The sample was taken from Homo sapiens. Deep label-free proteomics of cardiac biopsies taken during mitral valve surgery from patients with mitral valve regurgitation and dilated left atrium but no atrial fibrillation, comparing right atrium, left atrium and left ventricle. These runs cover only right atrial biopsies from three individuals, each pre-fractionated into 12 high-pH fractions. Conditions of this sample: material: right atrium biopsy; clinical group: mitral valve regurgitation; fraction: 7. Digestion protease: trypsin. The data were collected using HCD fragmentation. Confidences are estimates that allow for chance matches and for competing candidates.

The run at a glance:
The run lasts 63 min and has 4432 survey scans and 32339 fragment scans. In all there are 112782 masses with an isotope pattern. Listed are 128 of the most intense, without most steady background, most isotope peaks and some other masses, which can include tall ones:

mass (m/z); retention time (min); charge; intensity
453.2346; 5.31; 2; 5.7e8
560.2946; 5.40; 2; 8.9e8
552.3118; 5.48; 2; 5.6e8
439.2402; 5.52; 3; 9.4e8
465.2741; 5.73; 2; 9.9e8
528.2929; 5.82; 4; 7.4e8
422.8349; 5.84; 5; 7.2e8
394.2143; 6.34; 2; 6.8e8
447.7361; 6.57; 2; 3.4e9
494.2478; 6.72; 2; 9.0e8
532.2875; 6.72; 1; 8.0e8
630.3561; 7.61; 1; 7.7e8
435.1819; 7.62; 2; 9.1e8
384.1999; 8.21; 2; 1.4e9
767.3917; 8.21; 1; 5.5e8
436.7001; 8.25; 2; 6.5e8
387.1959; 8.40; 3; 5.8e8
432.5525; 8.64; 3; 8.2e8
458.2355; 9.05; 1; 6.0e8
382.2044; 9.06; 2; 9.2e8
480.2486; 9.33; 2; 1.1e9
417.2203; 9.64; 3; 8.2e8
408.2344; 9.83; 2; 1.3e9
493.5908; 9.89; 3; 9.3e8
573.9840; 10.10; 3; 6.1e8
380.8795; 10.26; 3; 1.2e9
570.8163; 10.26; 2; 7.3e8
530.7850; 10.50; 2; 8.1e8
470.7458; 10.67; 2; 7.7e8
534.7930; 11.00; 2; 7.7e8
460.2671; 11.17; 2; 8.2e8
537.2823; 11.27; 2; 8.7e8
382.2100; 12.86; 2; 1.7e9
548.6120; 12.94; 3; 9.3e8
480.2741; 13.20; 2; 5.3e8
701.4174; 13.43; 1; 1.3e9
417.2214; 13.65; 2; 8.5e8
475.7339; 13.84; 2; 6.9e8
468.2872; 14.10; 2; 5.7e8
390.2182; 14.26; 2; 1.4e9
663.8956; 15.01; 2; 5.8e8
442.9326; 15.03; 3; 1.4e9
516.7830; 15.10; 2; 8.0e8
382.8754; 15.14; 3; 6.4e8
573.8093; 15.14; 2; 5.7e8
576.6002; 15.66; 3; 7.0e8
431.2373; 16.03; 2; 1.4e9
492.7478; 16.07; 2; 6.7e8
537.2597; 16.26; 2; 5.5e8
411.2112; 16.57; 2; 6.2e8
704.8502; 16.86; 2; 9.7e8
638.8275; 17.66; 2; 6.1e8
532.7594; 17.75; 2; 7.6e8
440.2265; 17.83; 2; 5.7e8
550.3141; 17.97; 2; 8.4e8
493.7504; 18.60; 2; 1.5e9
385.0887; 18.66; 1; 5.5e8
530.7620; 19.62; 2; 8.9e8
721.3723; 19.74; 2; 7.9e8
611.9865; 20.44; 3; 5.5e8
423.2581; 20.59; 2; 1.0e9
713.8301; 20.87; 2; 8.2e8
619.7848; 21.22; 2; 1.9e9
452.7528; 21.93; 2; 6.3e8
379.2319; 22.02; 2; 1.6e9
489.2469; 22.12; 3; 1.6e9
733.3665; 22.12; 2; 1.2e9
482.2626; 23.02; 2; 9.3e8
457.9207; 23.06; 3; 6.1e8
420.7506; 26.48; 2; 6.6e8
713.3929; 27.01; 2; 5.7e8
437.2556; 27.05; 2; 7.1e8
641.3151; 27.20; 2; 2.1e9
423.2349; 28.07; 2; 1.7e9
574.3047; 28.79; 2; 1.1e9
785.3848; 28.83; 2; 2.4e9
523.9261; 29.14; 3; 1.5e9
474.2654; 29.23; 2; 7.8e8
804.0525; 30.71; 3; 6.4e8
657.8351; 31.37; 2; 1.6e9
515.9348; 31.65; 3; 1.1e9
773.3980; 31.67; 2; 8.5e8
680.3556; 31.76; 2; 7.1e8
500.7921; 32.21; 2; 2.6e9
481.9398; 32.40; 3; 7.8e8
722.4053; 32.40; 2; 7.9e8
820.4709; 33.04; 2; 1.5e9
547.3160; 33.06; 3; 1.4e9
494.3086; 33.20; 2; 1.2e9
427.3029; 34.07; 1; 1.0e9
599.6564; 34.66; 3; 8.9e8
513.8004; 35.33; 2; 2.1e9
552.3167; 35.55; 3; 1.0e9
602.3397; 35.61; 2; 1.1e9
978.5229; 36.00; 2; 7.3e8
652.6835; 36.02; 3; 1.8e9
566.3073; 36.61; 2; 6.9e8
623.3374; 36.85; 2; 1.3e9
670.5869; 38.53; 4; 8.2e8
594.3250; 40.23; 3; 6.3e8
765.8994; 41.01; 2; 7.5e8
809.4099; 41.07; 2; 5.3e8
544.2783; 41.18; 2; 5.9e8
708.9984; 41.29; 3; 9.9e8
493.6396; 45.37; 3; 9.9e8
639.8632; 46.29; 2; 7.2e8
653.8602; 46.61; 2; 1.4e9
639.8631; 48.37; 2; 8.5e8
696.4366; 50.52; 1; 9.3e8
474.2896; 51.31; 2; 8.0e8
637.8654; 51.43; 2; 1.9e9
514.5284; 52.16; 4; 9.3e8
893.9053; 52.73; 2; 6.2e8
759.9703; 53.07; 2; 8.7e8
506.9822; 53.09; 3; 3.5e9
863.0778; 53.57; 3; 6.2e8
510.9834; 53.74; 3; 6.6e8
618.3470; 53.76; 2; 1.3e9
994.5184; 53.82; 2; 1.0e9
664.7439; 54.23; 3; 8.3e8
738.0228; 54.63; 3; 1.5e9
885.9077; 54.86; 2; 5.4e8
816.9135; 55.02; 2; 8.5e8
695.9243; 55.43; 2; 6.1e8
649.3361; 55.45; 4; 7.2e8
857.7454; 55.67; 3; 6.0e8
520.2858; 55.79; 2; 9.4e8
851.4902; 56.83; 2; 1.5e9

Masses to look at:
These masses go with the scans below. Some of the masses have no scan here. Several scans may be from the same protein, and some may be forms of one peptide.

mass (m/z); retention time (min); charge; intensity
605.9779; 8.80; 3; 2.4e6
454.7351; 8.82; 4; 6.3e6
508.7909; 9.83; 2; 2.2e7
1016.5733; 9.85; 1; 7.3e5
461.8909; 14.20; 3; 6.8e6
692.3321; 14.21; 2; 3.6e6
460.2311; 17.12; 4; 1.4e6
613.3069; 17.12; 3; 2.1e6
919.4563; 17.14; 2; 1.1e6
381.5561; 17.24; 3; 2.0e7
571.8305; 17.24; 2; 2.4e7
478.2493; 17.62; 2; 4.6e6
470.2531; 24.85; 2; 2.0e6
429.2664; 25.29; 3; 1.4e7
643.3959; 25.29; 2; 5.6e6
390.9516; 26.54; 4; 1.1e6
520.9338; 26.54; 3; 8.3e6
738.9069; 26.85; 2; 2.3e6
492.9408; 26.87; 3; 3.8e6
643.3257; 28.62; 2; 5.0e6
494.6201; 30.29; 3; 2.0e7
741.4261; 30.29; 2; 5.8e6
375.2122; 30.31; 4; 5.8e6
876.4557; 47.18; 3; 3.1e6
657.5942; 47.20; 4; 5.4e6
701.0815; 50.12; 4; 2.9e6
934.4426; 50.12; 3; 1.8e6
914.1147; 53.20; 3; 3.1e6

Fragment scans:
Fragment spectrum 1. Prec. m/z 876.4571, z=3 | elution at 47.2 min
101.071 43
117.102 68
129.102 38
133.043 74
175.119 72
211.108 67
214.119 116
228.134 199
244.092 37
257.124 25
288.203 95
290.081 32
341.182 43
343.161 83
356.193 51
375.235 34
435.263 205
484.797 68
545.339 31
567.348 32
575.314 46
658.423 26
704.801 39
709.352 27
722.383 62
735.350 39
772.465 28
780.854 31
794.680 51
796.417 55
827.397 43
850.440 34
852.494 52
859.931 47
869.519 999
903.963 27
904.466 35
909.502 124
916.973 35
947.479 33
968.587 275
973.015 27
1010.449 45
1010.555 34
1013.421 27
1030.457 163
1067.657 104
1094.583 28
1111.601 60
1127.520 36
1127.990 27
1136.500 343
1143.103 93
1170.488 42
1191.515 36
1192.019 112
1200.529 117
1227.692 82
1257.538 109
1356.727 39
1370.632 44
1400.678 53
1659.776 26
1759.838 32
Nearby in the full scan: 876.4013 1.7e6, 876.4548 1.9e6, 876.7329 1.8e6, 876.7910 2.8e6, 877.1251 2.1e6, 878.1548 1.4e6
Peptide candidates:
1) VNEPDKLITTC(+57.02)EC(+57.02)VVPNLKELR	very strong
Assigned peaks:
869.519 → y7
968.587 → y8
435.263 → y7^2
228.134 → internal NL
909.502 → b8
214.119 → b2
1067.657 → y9
288.203 → y2
1143.103 → y19^2
343.161 → b3
1227.692 → y10
133.043 → imm C(cam)
175.119 → y1
484.797 → y8^2
1111.601 → b10
796.417 → b7
1400.678 → b12
852.494 → y7-NH3
859.931 → y14^2
341.182 → internal PDK
1356.727 → y11
244.092 → internal NE
1010.555 → b9
290.081 → internal C(+57.02)E
567.348 → internal PDKLI
780.854 → b13^2
545.339 → y4
772.465 → y6
1094.583 → y18^2
973.015 → y16^2
658.423 → y5
1659.776 → b14

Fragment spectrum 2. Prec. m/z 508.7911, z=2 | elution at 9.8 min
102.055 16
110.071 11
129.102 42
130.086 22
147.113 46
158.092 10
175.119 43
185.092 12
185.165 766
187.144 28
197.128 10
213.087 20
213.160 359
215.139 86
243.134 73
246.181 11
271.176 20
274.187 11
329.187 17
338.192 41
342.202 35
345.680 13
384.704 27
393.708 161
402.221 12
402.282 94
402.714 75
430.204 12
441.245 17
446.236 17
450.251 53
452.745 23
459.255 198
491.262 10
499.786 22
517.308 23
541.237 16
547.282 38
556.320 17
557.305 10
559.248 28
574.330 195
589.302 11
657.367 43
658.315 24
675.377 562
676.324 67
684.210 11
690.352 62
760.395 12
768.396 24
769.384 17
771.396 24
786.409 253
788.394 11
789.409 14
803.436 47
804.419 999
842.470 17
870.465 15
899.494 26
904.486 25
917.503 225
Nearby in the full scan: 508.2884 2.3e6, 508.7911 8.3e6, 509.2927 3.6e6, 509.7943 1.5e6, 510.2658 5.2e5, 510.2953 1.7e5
Peptide candidates:
1) VLETGDRVK	very strong
Assigned peaks:
804.419 → y7
185.165 → a2
675.377 → y6
213.160 → b2
786.409 → y7-H2O
917.503 → y8
459.255 → y8^2
574.330 → y5
393.708 → y7-H2O^2
402.282 → y3
215.139 → internal LE-CO
402.714 → y7^2
243.134 → internal LE
450.251 → y8-H2O^2
147.113 → y1
657.367 → y6-H2O
129.102 → y1-H2O
338.192 → y6^2
342.202 → b3
899.494 → y8-H2O
771.396 → b7
517.308 → y4
130.086 → y1-NH3
499.786 → precursor-H2O^2
556.320 → y5-H2O
842.470 → a8
329.187 → y6-H2O^2
102.055 → imm E
870.465 → b8
430.204 → internal TGDR
246.181 → y2
557.305 → y5-NH3

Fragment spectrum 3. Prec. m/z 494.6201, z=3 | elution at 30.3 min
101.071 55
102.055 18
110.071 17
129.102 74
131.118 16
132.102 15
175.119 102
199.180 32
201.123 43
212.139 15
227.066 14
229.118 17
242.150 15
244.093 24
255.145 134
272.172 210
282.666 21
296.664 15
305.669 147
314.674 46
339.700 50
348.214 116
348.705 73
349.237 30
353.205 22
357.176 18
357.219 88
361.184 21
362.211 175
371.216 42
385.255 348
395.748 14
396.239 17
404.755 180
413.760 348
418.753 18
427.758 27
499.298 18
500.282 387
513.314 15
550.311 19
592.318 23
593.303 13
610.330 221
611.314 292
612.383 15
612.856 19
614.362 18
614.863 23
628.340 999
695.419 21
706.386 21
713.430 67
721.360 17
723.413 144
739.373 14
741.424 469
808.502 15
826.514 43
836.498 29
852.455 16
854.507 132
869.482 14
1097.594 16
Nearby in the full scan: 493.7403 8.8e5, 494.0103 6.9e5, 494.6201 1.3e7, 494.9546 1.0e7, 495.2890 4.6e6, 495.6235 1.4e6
Peptide candidates:
1) EKRVDLIQDLPR	very strong
Assigned peaks:
628.340 → b5
741.424 → b6
500.282 → y4
385.255 → y3
611.314 → b5-NH3
610.330 → b5-H2O
272.172 → y2
362.211 → b6-H2O^2
305.669 → b5-H2O^2
723.413 → b6-H2O
255.145 → y2-NH3
854.507 → b7
175.119 → y1
713.430 → a6
101.071 → imm Q
314.674 → b5^2
826.514 → a7
201.123 → internal DL-CO
371.216 → b6^2
836.498 → b7-H2O
427.758 → b7^2
244.093 → internal QD
612.856 → y10^2
418.753 → b7-H2O^2
102.055 → a1
357.176 → internal IQD
499.298 → internal KRVD
396.239 → b3-H2O
229.118 → internal DL
1097.594 → b9
242.150 → internal IQ
513.314 → b4

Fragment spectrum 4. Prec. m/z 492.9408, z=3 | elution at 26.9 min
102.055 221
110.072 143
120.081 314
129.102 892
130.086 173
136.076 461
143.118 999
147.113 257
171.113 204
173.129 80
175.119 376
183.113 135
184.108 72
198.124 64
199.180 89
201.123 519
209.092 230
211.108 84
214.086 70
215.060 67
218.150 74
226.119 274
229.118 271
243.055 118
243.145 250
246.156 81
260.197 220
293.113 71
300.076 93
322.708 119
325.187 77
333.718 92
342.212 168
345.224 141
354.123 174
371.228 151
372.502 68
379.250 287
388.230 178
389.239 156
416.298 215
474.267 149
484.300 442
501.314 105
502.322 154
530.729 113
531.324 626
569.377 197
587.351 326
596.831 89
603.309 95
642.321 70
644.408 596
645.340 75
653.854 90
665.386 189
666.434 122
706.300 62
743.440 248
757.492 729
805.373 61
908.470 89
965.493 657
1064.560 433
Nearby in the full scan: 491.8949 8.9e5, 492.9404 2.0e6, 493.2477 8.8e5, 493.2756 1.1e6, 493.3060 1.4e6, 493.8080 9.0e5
Peptide candidates:
1) AVNKVGGGEYIELK	very strong
Assigned peaks:
143.118 → a2
129.102 → y1-H2O
965.493 → y9
136.076 → imm Y
1064.560 → y10
147.113 → y1
102.055 → imm E
260.197 → y2
171.113 → b2
665.386 → y5
130.086 → y1-NH3
342.212 → internal VNK
389.239 → y3
502.322 → y4
371.228 → y3-H2O
653.854 → y12^2
596.831 → y11^2
908.470 → y8
645.340 → y12-NH3^2
198.124 → b4-H2O^2

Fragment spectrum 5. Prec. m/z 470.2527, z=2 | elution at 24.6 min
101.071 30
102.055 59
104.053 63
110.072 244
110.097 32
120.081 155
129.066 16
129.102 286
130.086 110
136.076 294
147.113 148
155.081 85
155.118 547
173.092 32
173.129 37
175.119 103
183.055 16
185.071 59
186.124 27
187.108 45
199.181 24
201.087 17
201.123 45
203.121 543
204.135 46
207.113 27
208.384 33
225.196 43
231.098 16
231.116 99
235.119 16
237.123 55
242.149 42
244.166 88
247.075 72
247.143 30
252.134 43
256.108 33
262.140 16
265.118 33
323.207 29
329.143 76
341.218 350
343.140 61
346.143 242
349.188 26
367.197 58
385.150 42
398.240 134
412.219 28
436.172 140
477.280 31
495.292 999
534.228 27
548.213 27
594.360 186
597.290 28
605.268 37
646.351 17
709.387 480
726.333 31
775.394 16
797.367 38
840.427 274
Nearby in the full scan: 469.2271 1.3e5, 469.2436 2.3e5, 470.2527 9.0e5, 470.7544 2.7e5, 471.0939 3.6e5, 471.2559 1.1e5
Peptide candidates:
1) VMDVPGPPK	very strong
Assigned peaks:
495.292 → y5
203.121 → a2
709.387 → y7
341.218 → y3
129.102 → y1-H2O
840.427 → y8
346.143 → b3
594.360 → y6
147.113 → y1
398.240 → y4
130.086 → y1-NH3
231.116 → b2
244.166 → y2
155.081 → internal PG
247.075 → internal MD
104.053 → imm M
252.134 → internal PGP
323.207 → y3-H2O
349.188 → internal PGPP

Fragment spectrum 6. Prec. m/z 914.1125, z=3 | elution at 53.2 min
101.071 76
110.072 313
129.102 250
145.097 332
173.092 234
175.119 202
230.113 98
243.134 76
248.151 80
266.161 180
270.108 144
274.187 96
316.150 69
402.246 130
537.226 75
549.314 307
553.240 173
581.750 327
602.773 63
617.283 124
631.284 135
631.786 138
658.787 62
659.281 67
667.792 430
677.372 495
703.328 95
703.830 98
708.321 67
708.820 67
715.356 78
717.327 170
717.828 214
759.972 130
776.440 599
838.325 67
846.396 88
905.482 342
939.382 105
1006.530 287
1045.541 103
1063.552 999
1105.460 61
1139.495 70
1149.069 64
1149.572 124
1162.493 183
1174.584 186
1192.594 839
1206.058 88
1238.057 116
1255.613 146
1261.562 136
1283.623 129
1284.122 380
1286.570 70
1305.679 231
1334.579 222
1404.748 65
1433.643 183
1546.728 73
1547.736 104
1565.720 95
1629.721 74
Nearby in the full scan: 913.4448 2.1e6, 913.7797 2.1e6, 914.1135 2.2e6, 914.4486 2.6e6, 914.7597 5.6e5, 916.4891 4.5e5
Peptide candidates:
1) TAGPDC(+57.02)NFRVTDVIEGTEVQFQVR isolated at M+2	very strong
Assigned peaks:
1063.552 → y9
1192.594 → y10
776.440 → y6
677.372 → y5
667.792 → b12^2
1284.122 → y22^2 isotope
905.482 → y7
145.097 → a2
549.314 → y4
1006.530 → y8
173.092 → b2
1305.679 → y11
1334.579 → b12
717.828 → b13^2 isotope
175.119 → y1
1174.584 → y10-H2O
1433.643 → b13
717.327 → b13^2
270.108 → internal GPD
402.246 → y3
1283.623 → y22^2
1149.572 → y19^2 isotope
1547.736 → b14 isotope
1045.541 → y9-H2O
230.113 → b3
274.187 → y2
243.134 → internal IE
101.071 → imm Q
1546.728 → b14
316.150 → internal VTD
659.281 → b12-NH3^2
708.820 → b13-NH3^2
708.321 → b13-H2O^2
1404.748 → y12
1149.069 → y19^2
658.787 → b12-H2O^2

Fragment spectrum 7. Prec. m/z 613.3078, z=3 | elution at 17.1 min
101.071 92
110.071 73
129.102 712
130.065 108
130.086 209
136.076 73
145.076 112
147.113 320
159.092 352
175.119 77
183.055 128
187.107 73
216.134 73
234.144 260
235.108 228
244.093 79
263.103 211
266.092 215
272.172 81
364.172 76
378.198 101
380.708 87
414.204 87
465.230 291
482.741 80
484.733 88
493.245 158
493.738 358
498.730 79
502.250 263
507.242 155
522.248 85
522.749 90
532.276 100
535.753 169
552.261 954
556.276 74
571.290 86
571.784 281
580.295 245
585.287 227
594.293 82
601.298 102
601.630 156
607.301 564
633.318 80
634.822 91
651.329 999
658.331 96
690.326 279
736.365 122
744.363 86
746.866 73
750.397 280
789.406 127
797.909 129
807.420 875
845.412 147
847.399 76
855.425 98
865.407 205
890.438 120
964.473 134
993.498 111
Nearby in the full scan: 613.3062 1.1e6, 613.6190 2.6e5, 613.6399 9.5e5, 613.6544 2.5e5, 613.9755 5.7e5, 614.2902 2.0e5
Peptide candidates:
1) QDTRKDTWGVVSSGSSK	very strong
Assigned peaks:
651.329 → y7
552.261 → y6
807.420 → y9
129.102 → y1-H2O
607.301 → precursor-H2O^3
159.092 → imm W
147.113 → y1
465.230 → y5
750.397 → y8
234.144 → y2
585.287 → b10-H2O^2
130.086 → y1-NH3
535.753 → b9-H2O^2
507.242 → b8-H2O^2
845.412 → b7
797.909 → y15^2
789.406 → y9-H2O
993.498 → y10
378.198 → y4
532.276 → y15^3
855.425 → y16^2
101.071 → a1
634.822 → b11-H2O^2
414.204 → b7-H2O^2
744.363 → b6
594.293 → b10^2
633.318 → y7-H2O
244.093 → b2
364.172 → b6-NH3^2
187.107 → internal VS
216.134 → y2-H2O

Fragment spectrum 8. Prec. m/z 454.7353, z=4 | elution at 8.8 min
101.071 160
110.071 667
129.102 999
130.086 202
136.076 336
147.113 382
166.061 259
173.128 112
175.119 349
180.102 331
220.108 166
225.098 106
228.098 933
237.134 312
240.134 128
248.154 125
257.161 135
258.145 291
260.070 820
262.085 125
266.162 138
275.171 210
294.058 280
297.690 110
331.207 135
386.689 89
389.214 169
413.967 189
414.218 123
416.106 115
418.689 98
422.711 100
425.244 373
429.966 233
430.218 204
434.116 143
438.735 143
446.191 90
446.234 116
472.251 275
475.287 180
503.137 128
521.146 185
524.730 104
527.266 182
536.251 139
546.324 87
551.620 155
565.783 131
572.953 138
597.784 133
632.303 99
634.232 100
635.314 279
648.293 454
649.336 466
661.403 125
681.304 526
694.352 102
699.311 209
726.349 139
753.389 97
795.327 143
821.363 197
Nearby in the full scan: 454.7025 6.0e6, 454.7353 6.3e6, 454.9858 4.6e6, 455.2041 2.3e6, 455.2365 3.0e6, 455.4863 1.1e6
Peptide candidates:
1) VHKGSIKETHYM(+15.99)VDR	very strong
Assigned peaks:
110.071 → imm H
681.304 → y5-H2O
175.119 → y1
136.076 → imm Y
237.134 → b2
258.145 → internal GSI
635.314 → y5-CH4SO
472.251 → y4-CH4SO
429.966 → y14^4
699.311 → y5
430.218 → y14^4 isotope
527.266 → y13^3
389.214 → y3
438.735 → precursor-CH4SO^4
726.349 → y12^2
536.251 → y4
572.953 → y14^3
597.784 → y9^2
565.783 → y9-CH4SO^2
240.134 → internal GSI-H2O
524.730 → y8-H2O^2
694.352 → y12-CH4SO^2
418.689 → y6^2
386.689 → y6-CH4SO^2

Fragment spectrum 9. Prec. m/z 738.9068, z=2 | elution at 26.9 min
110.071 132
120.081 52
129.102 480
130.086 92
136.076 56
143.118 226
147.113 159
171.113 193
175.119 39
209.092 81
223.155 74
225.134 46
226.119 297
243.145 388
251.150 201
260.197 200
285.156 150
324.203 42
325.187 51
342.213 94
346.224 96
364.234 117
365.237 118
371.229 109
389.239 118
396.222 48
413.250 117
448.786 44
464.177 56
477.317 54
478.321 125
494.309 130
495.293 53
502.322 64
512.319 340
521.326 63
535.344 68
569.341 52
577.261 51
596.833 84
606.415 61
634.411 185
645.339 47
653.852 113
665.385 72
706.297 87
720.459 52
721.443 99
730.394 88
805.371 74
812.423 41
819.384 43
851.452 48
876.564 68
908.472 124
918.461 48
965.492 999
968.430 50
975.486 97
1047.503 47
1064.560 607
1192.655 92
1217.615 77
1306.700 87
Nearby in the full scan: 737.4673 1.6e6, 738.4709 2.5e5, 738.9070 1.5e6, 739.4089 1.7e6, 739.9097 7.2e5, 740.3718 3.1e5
Same neutral mass as scan 4, in a different charge state and at about the same time. Recurring here: that scan's y3, y4, y5, y8, y9, y10, y11^2 and y12^2.
Peptide candidates:
1) AVNKVGGGEYIELK	very strong
Assigned peaks:
965.492 → y9
1064.560 → y10
129.102 → y1-H2O
243.145 → internal NK
512.319 → b5
143.118 → a2
260.197 → y2
171.113 → b2
147.113 → y1
285.156 → b3
494.309 → b5-H2O
908.472 → y8
389.239 → y3
413.250 → b4
653.852 → y12^2
371.229 → y3-H2O
975.486 → b10
342.213 → internal VNK
1192.655 → y11
130.086 → y1-NH3
730.394 → precursor-NH3^2
1306.700 → y12
596.833 → y11^2
1217.615 → b12
665.385 → y5
502.322 → y4
136.076 → imm Y
495.293 → b5-NH3
569.341 → b6
396.222 → b4-NH3
851.452 → y7
645.339 → y12-NH3^2
812.423 → b9

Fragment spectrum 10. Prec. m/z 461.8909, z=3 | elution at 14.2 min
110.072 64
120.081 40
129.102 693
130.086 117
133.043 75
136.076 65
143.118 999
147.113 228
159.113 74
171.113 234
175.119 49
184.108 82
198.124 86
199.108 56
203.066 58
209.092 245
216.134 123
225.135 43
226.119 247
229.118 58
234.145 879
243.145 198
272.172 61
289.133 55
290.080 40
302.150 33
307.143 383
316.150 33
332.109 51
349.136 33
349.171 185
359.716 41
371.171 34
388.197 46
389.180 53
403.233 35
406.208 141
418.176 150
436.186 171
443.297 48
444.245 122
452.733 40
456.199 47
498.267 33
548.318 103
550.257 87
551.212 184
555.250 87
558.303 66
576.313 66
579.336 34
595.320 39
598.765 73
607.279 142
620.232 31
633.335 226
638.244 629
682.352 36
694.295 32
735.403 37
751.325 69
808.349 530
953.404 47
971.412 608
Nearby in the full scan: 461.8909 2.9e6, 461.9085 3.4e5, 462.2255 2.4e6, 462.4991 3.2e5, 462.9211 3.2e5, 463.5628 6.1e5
Peptide candidates:
1) AVNKYGISDEC(+57.02)K	very strong
Assigned peaks:
143.118 → a2
129.102 → y1-H2O
638.244 → y5
971.412 → y8
808.349 → y7
307.143 → y2
171.113 → b2
147.113 → y1
633.335 → b6
243.145 → internal NK
551.212 → y4
436.186 → y3
418.176 → y3-H2O
607.279 → y10^2
406.208 → internal NKY
130.086 → y1-NH3
548.318 → a5
550.257 → y9^2
198.124 → b4-H2O^2
133.043 → imm C(cam)
598.765 → y10-NH3^2
751.325 → y6
558.303 → b5-H2O
576.313 → b5
136.076 → imm Y
203.066 → internal SD
289.133 → y2-H2O
332.109 → internal SDE
953.404 → y8-H2O
290.080 → internal EC(+57.02)
316.150 → internal ISD
620.232 → y5-H2O

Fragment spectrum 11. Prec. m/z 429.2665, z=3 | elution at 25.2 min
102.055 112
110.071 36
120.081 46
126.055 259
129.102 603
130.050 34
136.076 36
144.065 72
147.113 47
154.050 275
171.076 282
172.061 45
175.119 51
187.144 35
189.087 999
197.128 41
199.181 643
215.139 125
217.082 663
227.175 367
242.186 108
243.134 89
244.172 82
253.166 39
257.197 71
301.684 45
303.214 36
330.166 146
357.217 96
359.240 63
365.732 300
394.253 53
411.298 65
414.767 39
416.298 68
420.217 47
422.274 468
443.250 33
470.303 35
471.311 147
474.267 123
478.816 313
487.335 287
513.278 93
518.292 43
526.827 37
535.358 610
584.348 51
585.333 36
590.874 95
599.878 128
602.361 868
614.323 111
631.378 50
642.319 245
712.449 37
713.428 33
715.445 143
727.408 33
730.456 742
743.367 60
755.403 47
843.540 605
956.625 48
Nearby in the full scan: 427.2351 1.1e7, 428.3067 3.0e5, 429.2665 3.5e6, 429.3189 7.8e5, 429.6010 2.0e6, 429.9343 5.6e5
Peptide candidates:
1) SELIIKDALRK	very strong
Assigned peaks:
189.087 → a2
602.361 → y5
730.456 → y6
217.082 → b2
199.181 → internal LI-CO
535.358 → y9^2
843.540 → y7
129.102 → y1-H2O
422.274 → y7^2
227.175 → internal LI
478.816 → y8^2
365.732 → y6^2
487.335 → y4
330.166 → b3
599.878 → y10^2
215.139 → internal EL-CO
102.055 → imm E
242.186 → internal IK
357.217 → y6-NH3^2
590.874 → y10-H2O^2
243.134 → internal EL
244.172 → y4^2
416.298 → y3
584.348 → y5-H2O
956.625 → y8
147.113 → y1
301.684 → y5^2
712.449 → y6-H2O
585.333 → y5-NH3
303.214 → y2
470.303 → y4-NH3
713.428 → y6-NH3
443.250 → b4

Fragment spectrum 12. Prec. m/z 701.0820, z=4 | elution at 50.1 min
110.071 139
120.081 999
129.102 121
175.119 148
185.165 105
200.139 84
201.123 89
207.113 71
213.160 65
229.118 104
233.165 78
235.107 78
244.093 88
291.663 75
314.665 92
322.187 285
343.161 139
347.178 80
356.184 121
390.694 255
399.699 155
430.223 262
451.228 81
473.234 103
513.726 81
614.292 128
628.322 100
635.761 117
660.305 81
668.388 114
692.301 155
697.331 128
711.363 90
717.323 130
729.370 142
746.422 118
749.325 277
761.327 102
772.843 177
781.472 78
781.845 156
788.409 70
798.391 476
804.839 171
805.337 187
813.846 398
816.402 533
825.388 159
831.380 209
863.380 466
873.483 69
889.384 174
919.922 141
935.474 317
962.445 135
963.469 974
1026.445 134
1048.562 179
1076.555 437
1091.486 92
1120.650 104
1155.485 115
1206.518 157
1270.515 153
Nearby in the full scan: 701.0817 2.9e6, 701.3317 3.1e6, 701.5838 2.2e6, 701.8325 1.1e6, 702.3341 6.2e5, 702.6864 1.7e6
Peptide candidates:
1) RLC(+57.02)PTTSFLVENLDEHQM(+15.99)YEFR	very strong
Assigned peaks:
120.081 → imm F
963.469 → b8
816.402 → b7
798.391 → b7-H2O
863.380 → y13^2
1076.555 → b9
813.846 → y12^2
935.474 → a8
322.187 → y2
749.325 → y11^2
430.223 → b3
831.380 → y13-CH4SO^2
805.337 → y12-NH3^2
1048.562 → a9
889.384 → y6
804.839 → y12-H2O^2
825.388 → y6-CH4SO
1206.518 → y9-CH4SO
781.845 → y12-CH4SO^2
692.301 → y10^2
399.699 → b7-H2O^2
1270.515 → y9
175.119 → y1
729.370 → b6
919.922 → y14^2
110.071 → imm H
343.161 → internal VEN
962.445 → y7-CH4SO
1026.445 → y7
717.323 → y11-CH4SO^2
614.292 → y4
697.331 → y5-CH4SO
356.184 → b6-H2O^2
635.761 → y9^2
1155.485 → y8
185.165 → internal LV-CO
229.118 → internal VE
473.234 → b8-H2O^2
761.327 → y5
628.322 → b5
1091.486 → y8-CH4SO
314.665 → b5^2
711.363 → b6-H2O
201.123 → internal VE-CO
244.093 → internal EN
660.305 → y10-CH4SO^2
451.228 → y3
513.726 → y7^2
235.107 → internal SF
207.113 → internal SF-CO
788.409 → a7
213.160 → internal LV

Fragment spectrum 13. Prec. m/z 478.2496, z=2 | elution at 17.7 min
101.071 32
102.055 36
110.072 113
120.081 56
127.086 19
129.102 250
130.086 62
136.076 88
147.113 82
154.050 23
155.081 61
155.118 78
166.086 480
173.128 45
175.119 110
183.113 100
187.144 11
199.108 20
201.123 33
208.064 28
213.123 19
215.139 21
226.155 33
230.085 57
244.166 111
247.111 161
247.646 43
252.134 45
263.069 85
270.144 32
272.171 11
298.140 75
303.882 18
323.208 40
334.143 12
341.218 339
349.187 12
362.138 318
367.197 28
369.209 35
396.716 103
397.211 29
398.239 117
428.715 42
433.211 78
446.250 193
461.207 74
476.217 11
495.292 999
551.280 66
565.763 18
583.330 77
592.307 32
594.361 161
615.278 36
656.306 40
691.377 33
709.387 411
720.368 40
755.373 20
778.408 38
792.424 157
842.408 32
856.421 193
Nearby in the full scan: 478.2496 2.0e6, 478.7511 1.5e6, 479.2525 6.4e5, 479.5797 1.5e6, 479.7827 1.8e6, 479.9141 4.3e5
Compared with scan 5, this peptide measures about 15.99 Da heavier. The peaks in common include scan 5's y1, y2, y3, y4, y5, y6 and y7. Moved by the same mass: that scan's b2 to 247.111, b3 to 362.138, y8 to 856.421.
Peptide candidates:
1) VM(+15.99)DVPGPPK	very strong
Assigned peaks:
495.292 → y5
709.387 → y7
341.218 → y3
362.138 → b3
129.102 → y1-H2O
856.421 → y8
446.250 → precursor-CH4SO^2
247.111 → b2
594.361 → y6
792.424 → y8-CH4SO
398.239 → y4
244.166 → y2
396.716 → y8-CH4SO^2
183.113 → b2-CH4SO
263.069 → internal M(+15.99)D
147.113 → y1
433.211 → a4
298.140 → b3-CH4SO
461.207 → b4
551.280 → b6-CH4SO
130.086 → y1-NH3
155.081 → internal PG
252.134 → internal PGP
428.715 → y8^2
323.208 → y3-H2O
615.278 → b6
226.155 → y2-H2O
691.377 → y7-H2O
397.211 → b4-CH4SO
127.086 → internal PG-CO
334.143 → a3
349.187 → internal PGPP

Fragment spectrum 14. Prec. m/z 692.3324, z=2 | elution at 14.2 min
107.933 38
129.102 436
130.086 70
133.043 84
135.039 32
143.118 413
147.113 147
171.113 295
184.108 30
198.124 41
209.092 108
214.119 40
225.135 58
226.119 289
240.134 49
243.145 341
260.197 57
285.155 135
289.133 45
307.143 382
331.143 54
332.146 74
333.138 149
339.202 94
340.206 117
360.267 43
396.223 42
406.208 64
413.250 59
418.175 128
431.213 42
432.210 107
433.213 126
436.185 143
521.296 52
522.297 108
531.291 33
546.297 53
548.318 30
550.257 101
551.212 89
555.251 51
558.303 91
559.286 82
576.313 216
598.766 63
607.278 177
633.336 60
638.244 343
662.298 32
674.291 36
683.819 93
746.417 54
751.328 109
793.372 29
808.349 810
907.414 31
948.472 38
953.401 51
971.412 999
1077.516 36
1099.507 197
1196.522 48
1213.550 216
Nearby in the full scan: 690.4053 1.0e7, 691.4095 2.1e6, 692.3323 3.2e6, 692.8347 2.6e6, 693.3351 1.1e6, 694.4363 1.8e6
Same neutral mass as scan 10, at another charge and at about the same time. Shared peaks include that scan's y3, y4, y5, y6, y7, y8, y9^2 and y10^2.
Peptide candidates:
1) AVNKYGISDEC(+57.02)K	very strong
Assigned peaks:
971.412 → y8
808.349 → y7
129.102 → y1-H2O
143.118 → a2
307.143 → y2
638.244 → y5
243.145 → internal NK
171.113 → b2
576.313 → b5
1213.550 → y10
1099.507 → y9
607.278 → y10^2
147.113 → y1
436.185 → y3
285.155 → b3
418.175 → y3-H2O
751.328 → y6
550.257 → y9^2
683.819 → precursor-NH3^2
558.303 → b5-H2O
551.212 → y4
133.043 → imm C(cam)
559.286 → b5-NH3
130.086 → y1-NH3
406.208 → internal NKY
598.766 → y10-NH3^2
633.336 → b6
413.250 → b4
746.417 → b7
953.401 → y8-H2O
1196.522 → y10-NH3
289.133 → y2-H2O
396.223 → b4-NH3
214.119 → internal VN
948.472 → b9
1077.516 → b10
548.318 → a5

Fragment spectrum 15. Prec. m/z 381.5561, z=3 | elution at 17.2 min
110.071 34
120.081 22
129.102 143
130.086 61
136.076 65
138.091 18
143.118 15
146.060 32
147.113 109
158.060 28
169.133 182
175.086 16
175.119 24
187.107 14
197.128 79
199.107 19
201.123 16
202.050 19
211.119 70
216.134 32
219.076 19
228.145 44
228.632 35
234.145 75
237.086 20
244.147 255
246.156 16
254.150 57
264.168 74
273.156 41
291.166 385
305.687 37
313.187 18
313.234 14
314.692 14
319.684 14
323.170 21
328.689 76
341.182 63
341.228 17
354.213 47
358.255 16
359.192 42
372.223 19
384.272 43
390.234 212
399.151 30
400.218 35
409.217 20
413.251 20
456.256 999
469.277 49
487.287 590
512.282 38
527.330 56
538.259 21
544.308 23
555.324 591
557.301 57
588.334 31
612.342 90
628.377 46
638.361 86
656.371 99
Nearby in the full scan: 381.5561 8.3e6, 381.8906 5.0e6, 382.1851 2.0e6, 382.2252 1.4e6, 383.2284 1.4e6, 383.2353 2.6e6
Peptide candidates:
1) ARIDVTPVGSK	very strong
Assigned peaks:
456.256 → b4
555.324 → b5
487.287 → y5
291.166 → y3
244.147 → y5^2
390.234 → y4
169.133 → internal PV-CO
129.102 → y1-H2O
147.113 → y1
656.371 → b6
638.361 → b6-H2O
197.128 → internal PV
328.689 → b6^2
234.145 → y2
211.119 → b2-NH3
341.182 → internal PVGS
130.086 → y1-NH3
254.150 → internal PVG
527.330 → a5
469.277 → y5-H2O
628.377 → a6
228.145 → b2
273.156 → y3-H2O
228.632 → b4^2
216.134 → y2-H2O
588.334 → y6
199.107 → internal TP
372.223 → y4-H2O
341.228 → b3
201.123 → internal VT
313.234 → a3
187.107 → y4-NH3^2
319.684 → b6-H2O^2

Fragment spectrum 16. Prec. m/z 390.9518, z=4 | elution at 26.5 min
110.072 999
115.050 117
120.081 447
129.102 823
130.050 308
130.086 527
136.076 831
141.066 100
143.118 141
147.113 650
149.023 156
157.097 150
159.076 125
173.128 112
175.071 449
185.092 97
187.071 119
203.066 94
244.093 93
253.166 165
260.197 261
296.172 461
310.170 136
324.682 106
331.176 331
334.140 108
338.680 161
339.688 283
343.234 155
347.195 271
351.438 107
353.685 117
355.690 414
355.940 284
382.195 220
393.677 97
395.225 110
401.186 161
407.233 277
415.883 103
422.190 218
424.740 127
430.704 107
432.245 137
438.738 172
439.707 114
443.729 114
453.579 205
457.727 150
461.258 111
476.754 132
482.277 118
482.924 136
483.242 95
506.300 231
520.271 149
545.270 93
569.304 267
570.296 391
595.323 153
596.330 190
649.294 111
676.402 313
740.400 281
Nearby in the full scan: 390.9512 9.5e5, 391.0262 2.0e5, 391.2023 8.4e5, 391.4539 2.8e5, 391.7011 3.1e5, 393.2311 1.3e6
Peptide candidates:
1) DSLRPDHGLYM(+15.99)IK	very strong
Assigned peaks:
110.072 → imm H
136.076 → imm Y
129.102 → y1-H2O
147.113 → y1
130.086 → y1-NH3
175.071 → a2
570.296 → y4
676.402 → y6-CH4SO
740.400 → y6
407.233 → y3
569.304 → b5
260.197 → y2
506.300 → y4-CH4SO
453.579 → y11^3
343.234 → y3-CH4SO
439.707 → b8^2
430.704 → b8-H2O^2
415.883 → y10^3
203.066 → b2
545.270 → y9^2

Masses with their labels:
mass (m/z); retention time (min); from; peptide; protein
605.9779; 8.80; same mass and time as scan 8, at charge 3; VHKGSIKETHYM(+15.99)VDR; TTN
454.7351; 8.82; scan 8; VHKGSIKETHYM(+15.99)VDR; TTN
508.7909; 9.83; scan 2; VLETGDRVK; TTN
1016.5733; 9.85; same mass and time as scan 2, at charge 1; VLETGDRVK; TTN
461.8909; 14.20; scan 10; AVNKYGISDEC(+57.02)K; TTN
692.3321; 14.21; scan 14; AVNKYGISDEC(+57.02)K; TTN
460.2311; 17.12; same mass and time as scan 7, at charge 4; QDTRKDTWGVVSSGSSK; TTN
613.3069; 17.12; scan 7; QDTRKDTWGVVSSGSSK; TTN
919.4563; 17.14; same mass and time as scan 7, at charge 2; QDTRKDTWGVVSSGSSK; TTN
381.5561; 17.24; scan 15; ARIDVTPVGSK; TTN
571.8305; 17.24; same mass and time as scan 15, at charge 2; ARIDVTPVGSK; TTN
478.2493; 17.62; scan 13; VM(+15.99)DVPGPPK; TTN
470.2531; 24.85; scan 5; VMDVPGPPK; TTN
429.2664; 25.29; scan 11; SELIIKDALRK; TTN
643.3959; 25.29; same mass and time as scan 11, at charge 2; SELIIKDALRK; TTN
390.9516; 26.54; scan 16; DSLRPDHGLYM(+15.99)IK; TTN
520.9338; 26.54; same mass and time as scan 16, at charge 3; DSLRPDHGLYM(+15.99)IK; TTN
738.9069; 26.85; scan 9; AVNKVGGGEYIELK; TTN
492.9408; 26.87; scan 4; AVNKVGGGEYIELK; TTN
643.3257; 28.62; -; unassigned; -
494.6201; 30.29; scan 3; EKRVDLIQDLPR; TTN
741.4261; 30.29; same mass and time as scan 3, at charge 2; EKRVDLIQDLPR; TTN
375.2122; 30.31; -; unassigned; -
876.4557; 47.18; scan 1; VNEPDKLITTC(+57.02)EC(+57.02)VVPNLKELR; TTN
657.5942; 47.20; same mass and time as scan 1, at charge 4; VNEPDKLITTC(+57.02)EC(+57.02)VVPNLKELR; TTN
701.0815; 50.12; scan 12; RLC(+57.02)PTTSFLVENLDEHQM(+15.99)YEFR; TTN
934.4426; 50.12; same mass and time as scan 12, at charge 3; RLC(+57.02)PTTSFLVENLDEHQM(+15.99)YEFR; TTN
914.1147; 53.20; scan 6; TAGPDC(+57.02)NFRVTDVIEGTEVQFQVR isolated at M+2; TTN

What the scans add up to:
- Scans 1, 2, 3, 4, 5, 6, 7, 8, 9, 10, 11, 12, 13, 14, 15 and 16: 13 peptides of Titin (TTN, Q8WZ42). These scans cover residues 14361-14369, 15163-15186, 15482-15495, 15697-15709, 16086-16096, 16274-16295, 16502-16513, 16681-16702, 16835-16843, 18190-18200, 18571-18587, 18879-18890 and 19077-19091 of its 34350 residues.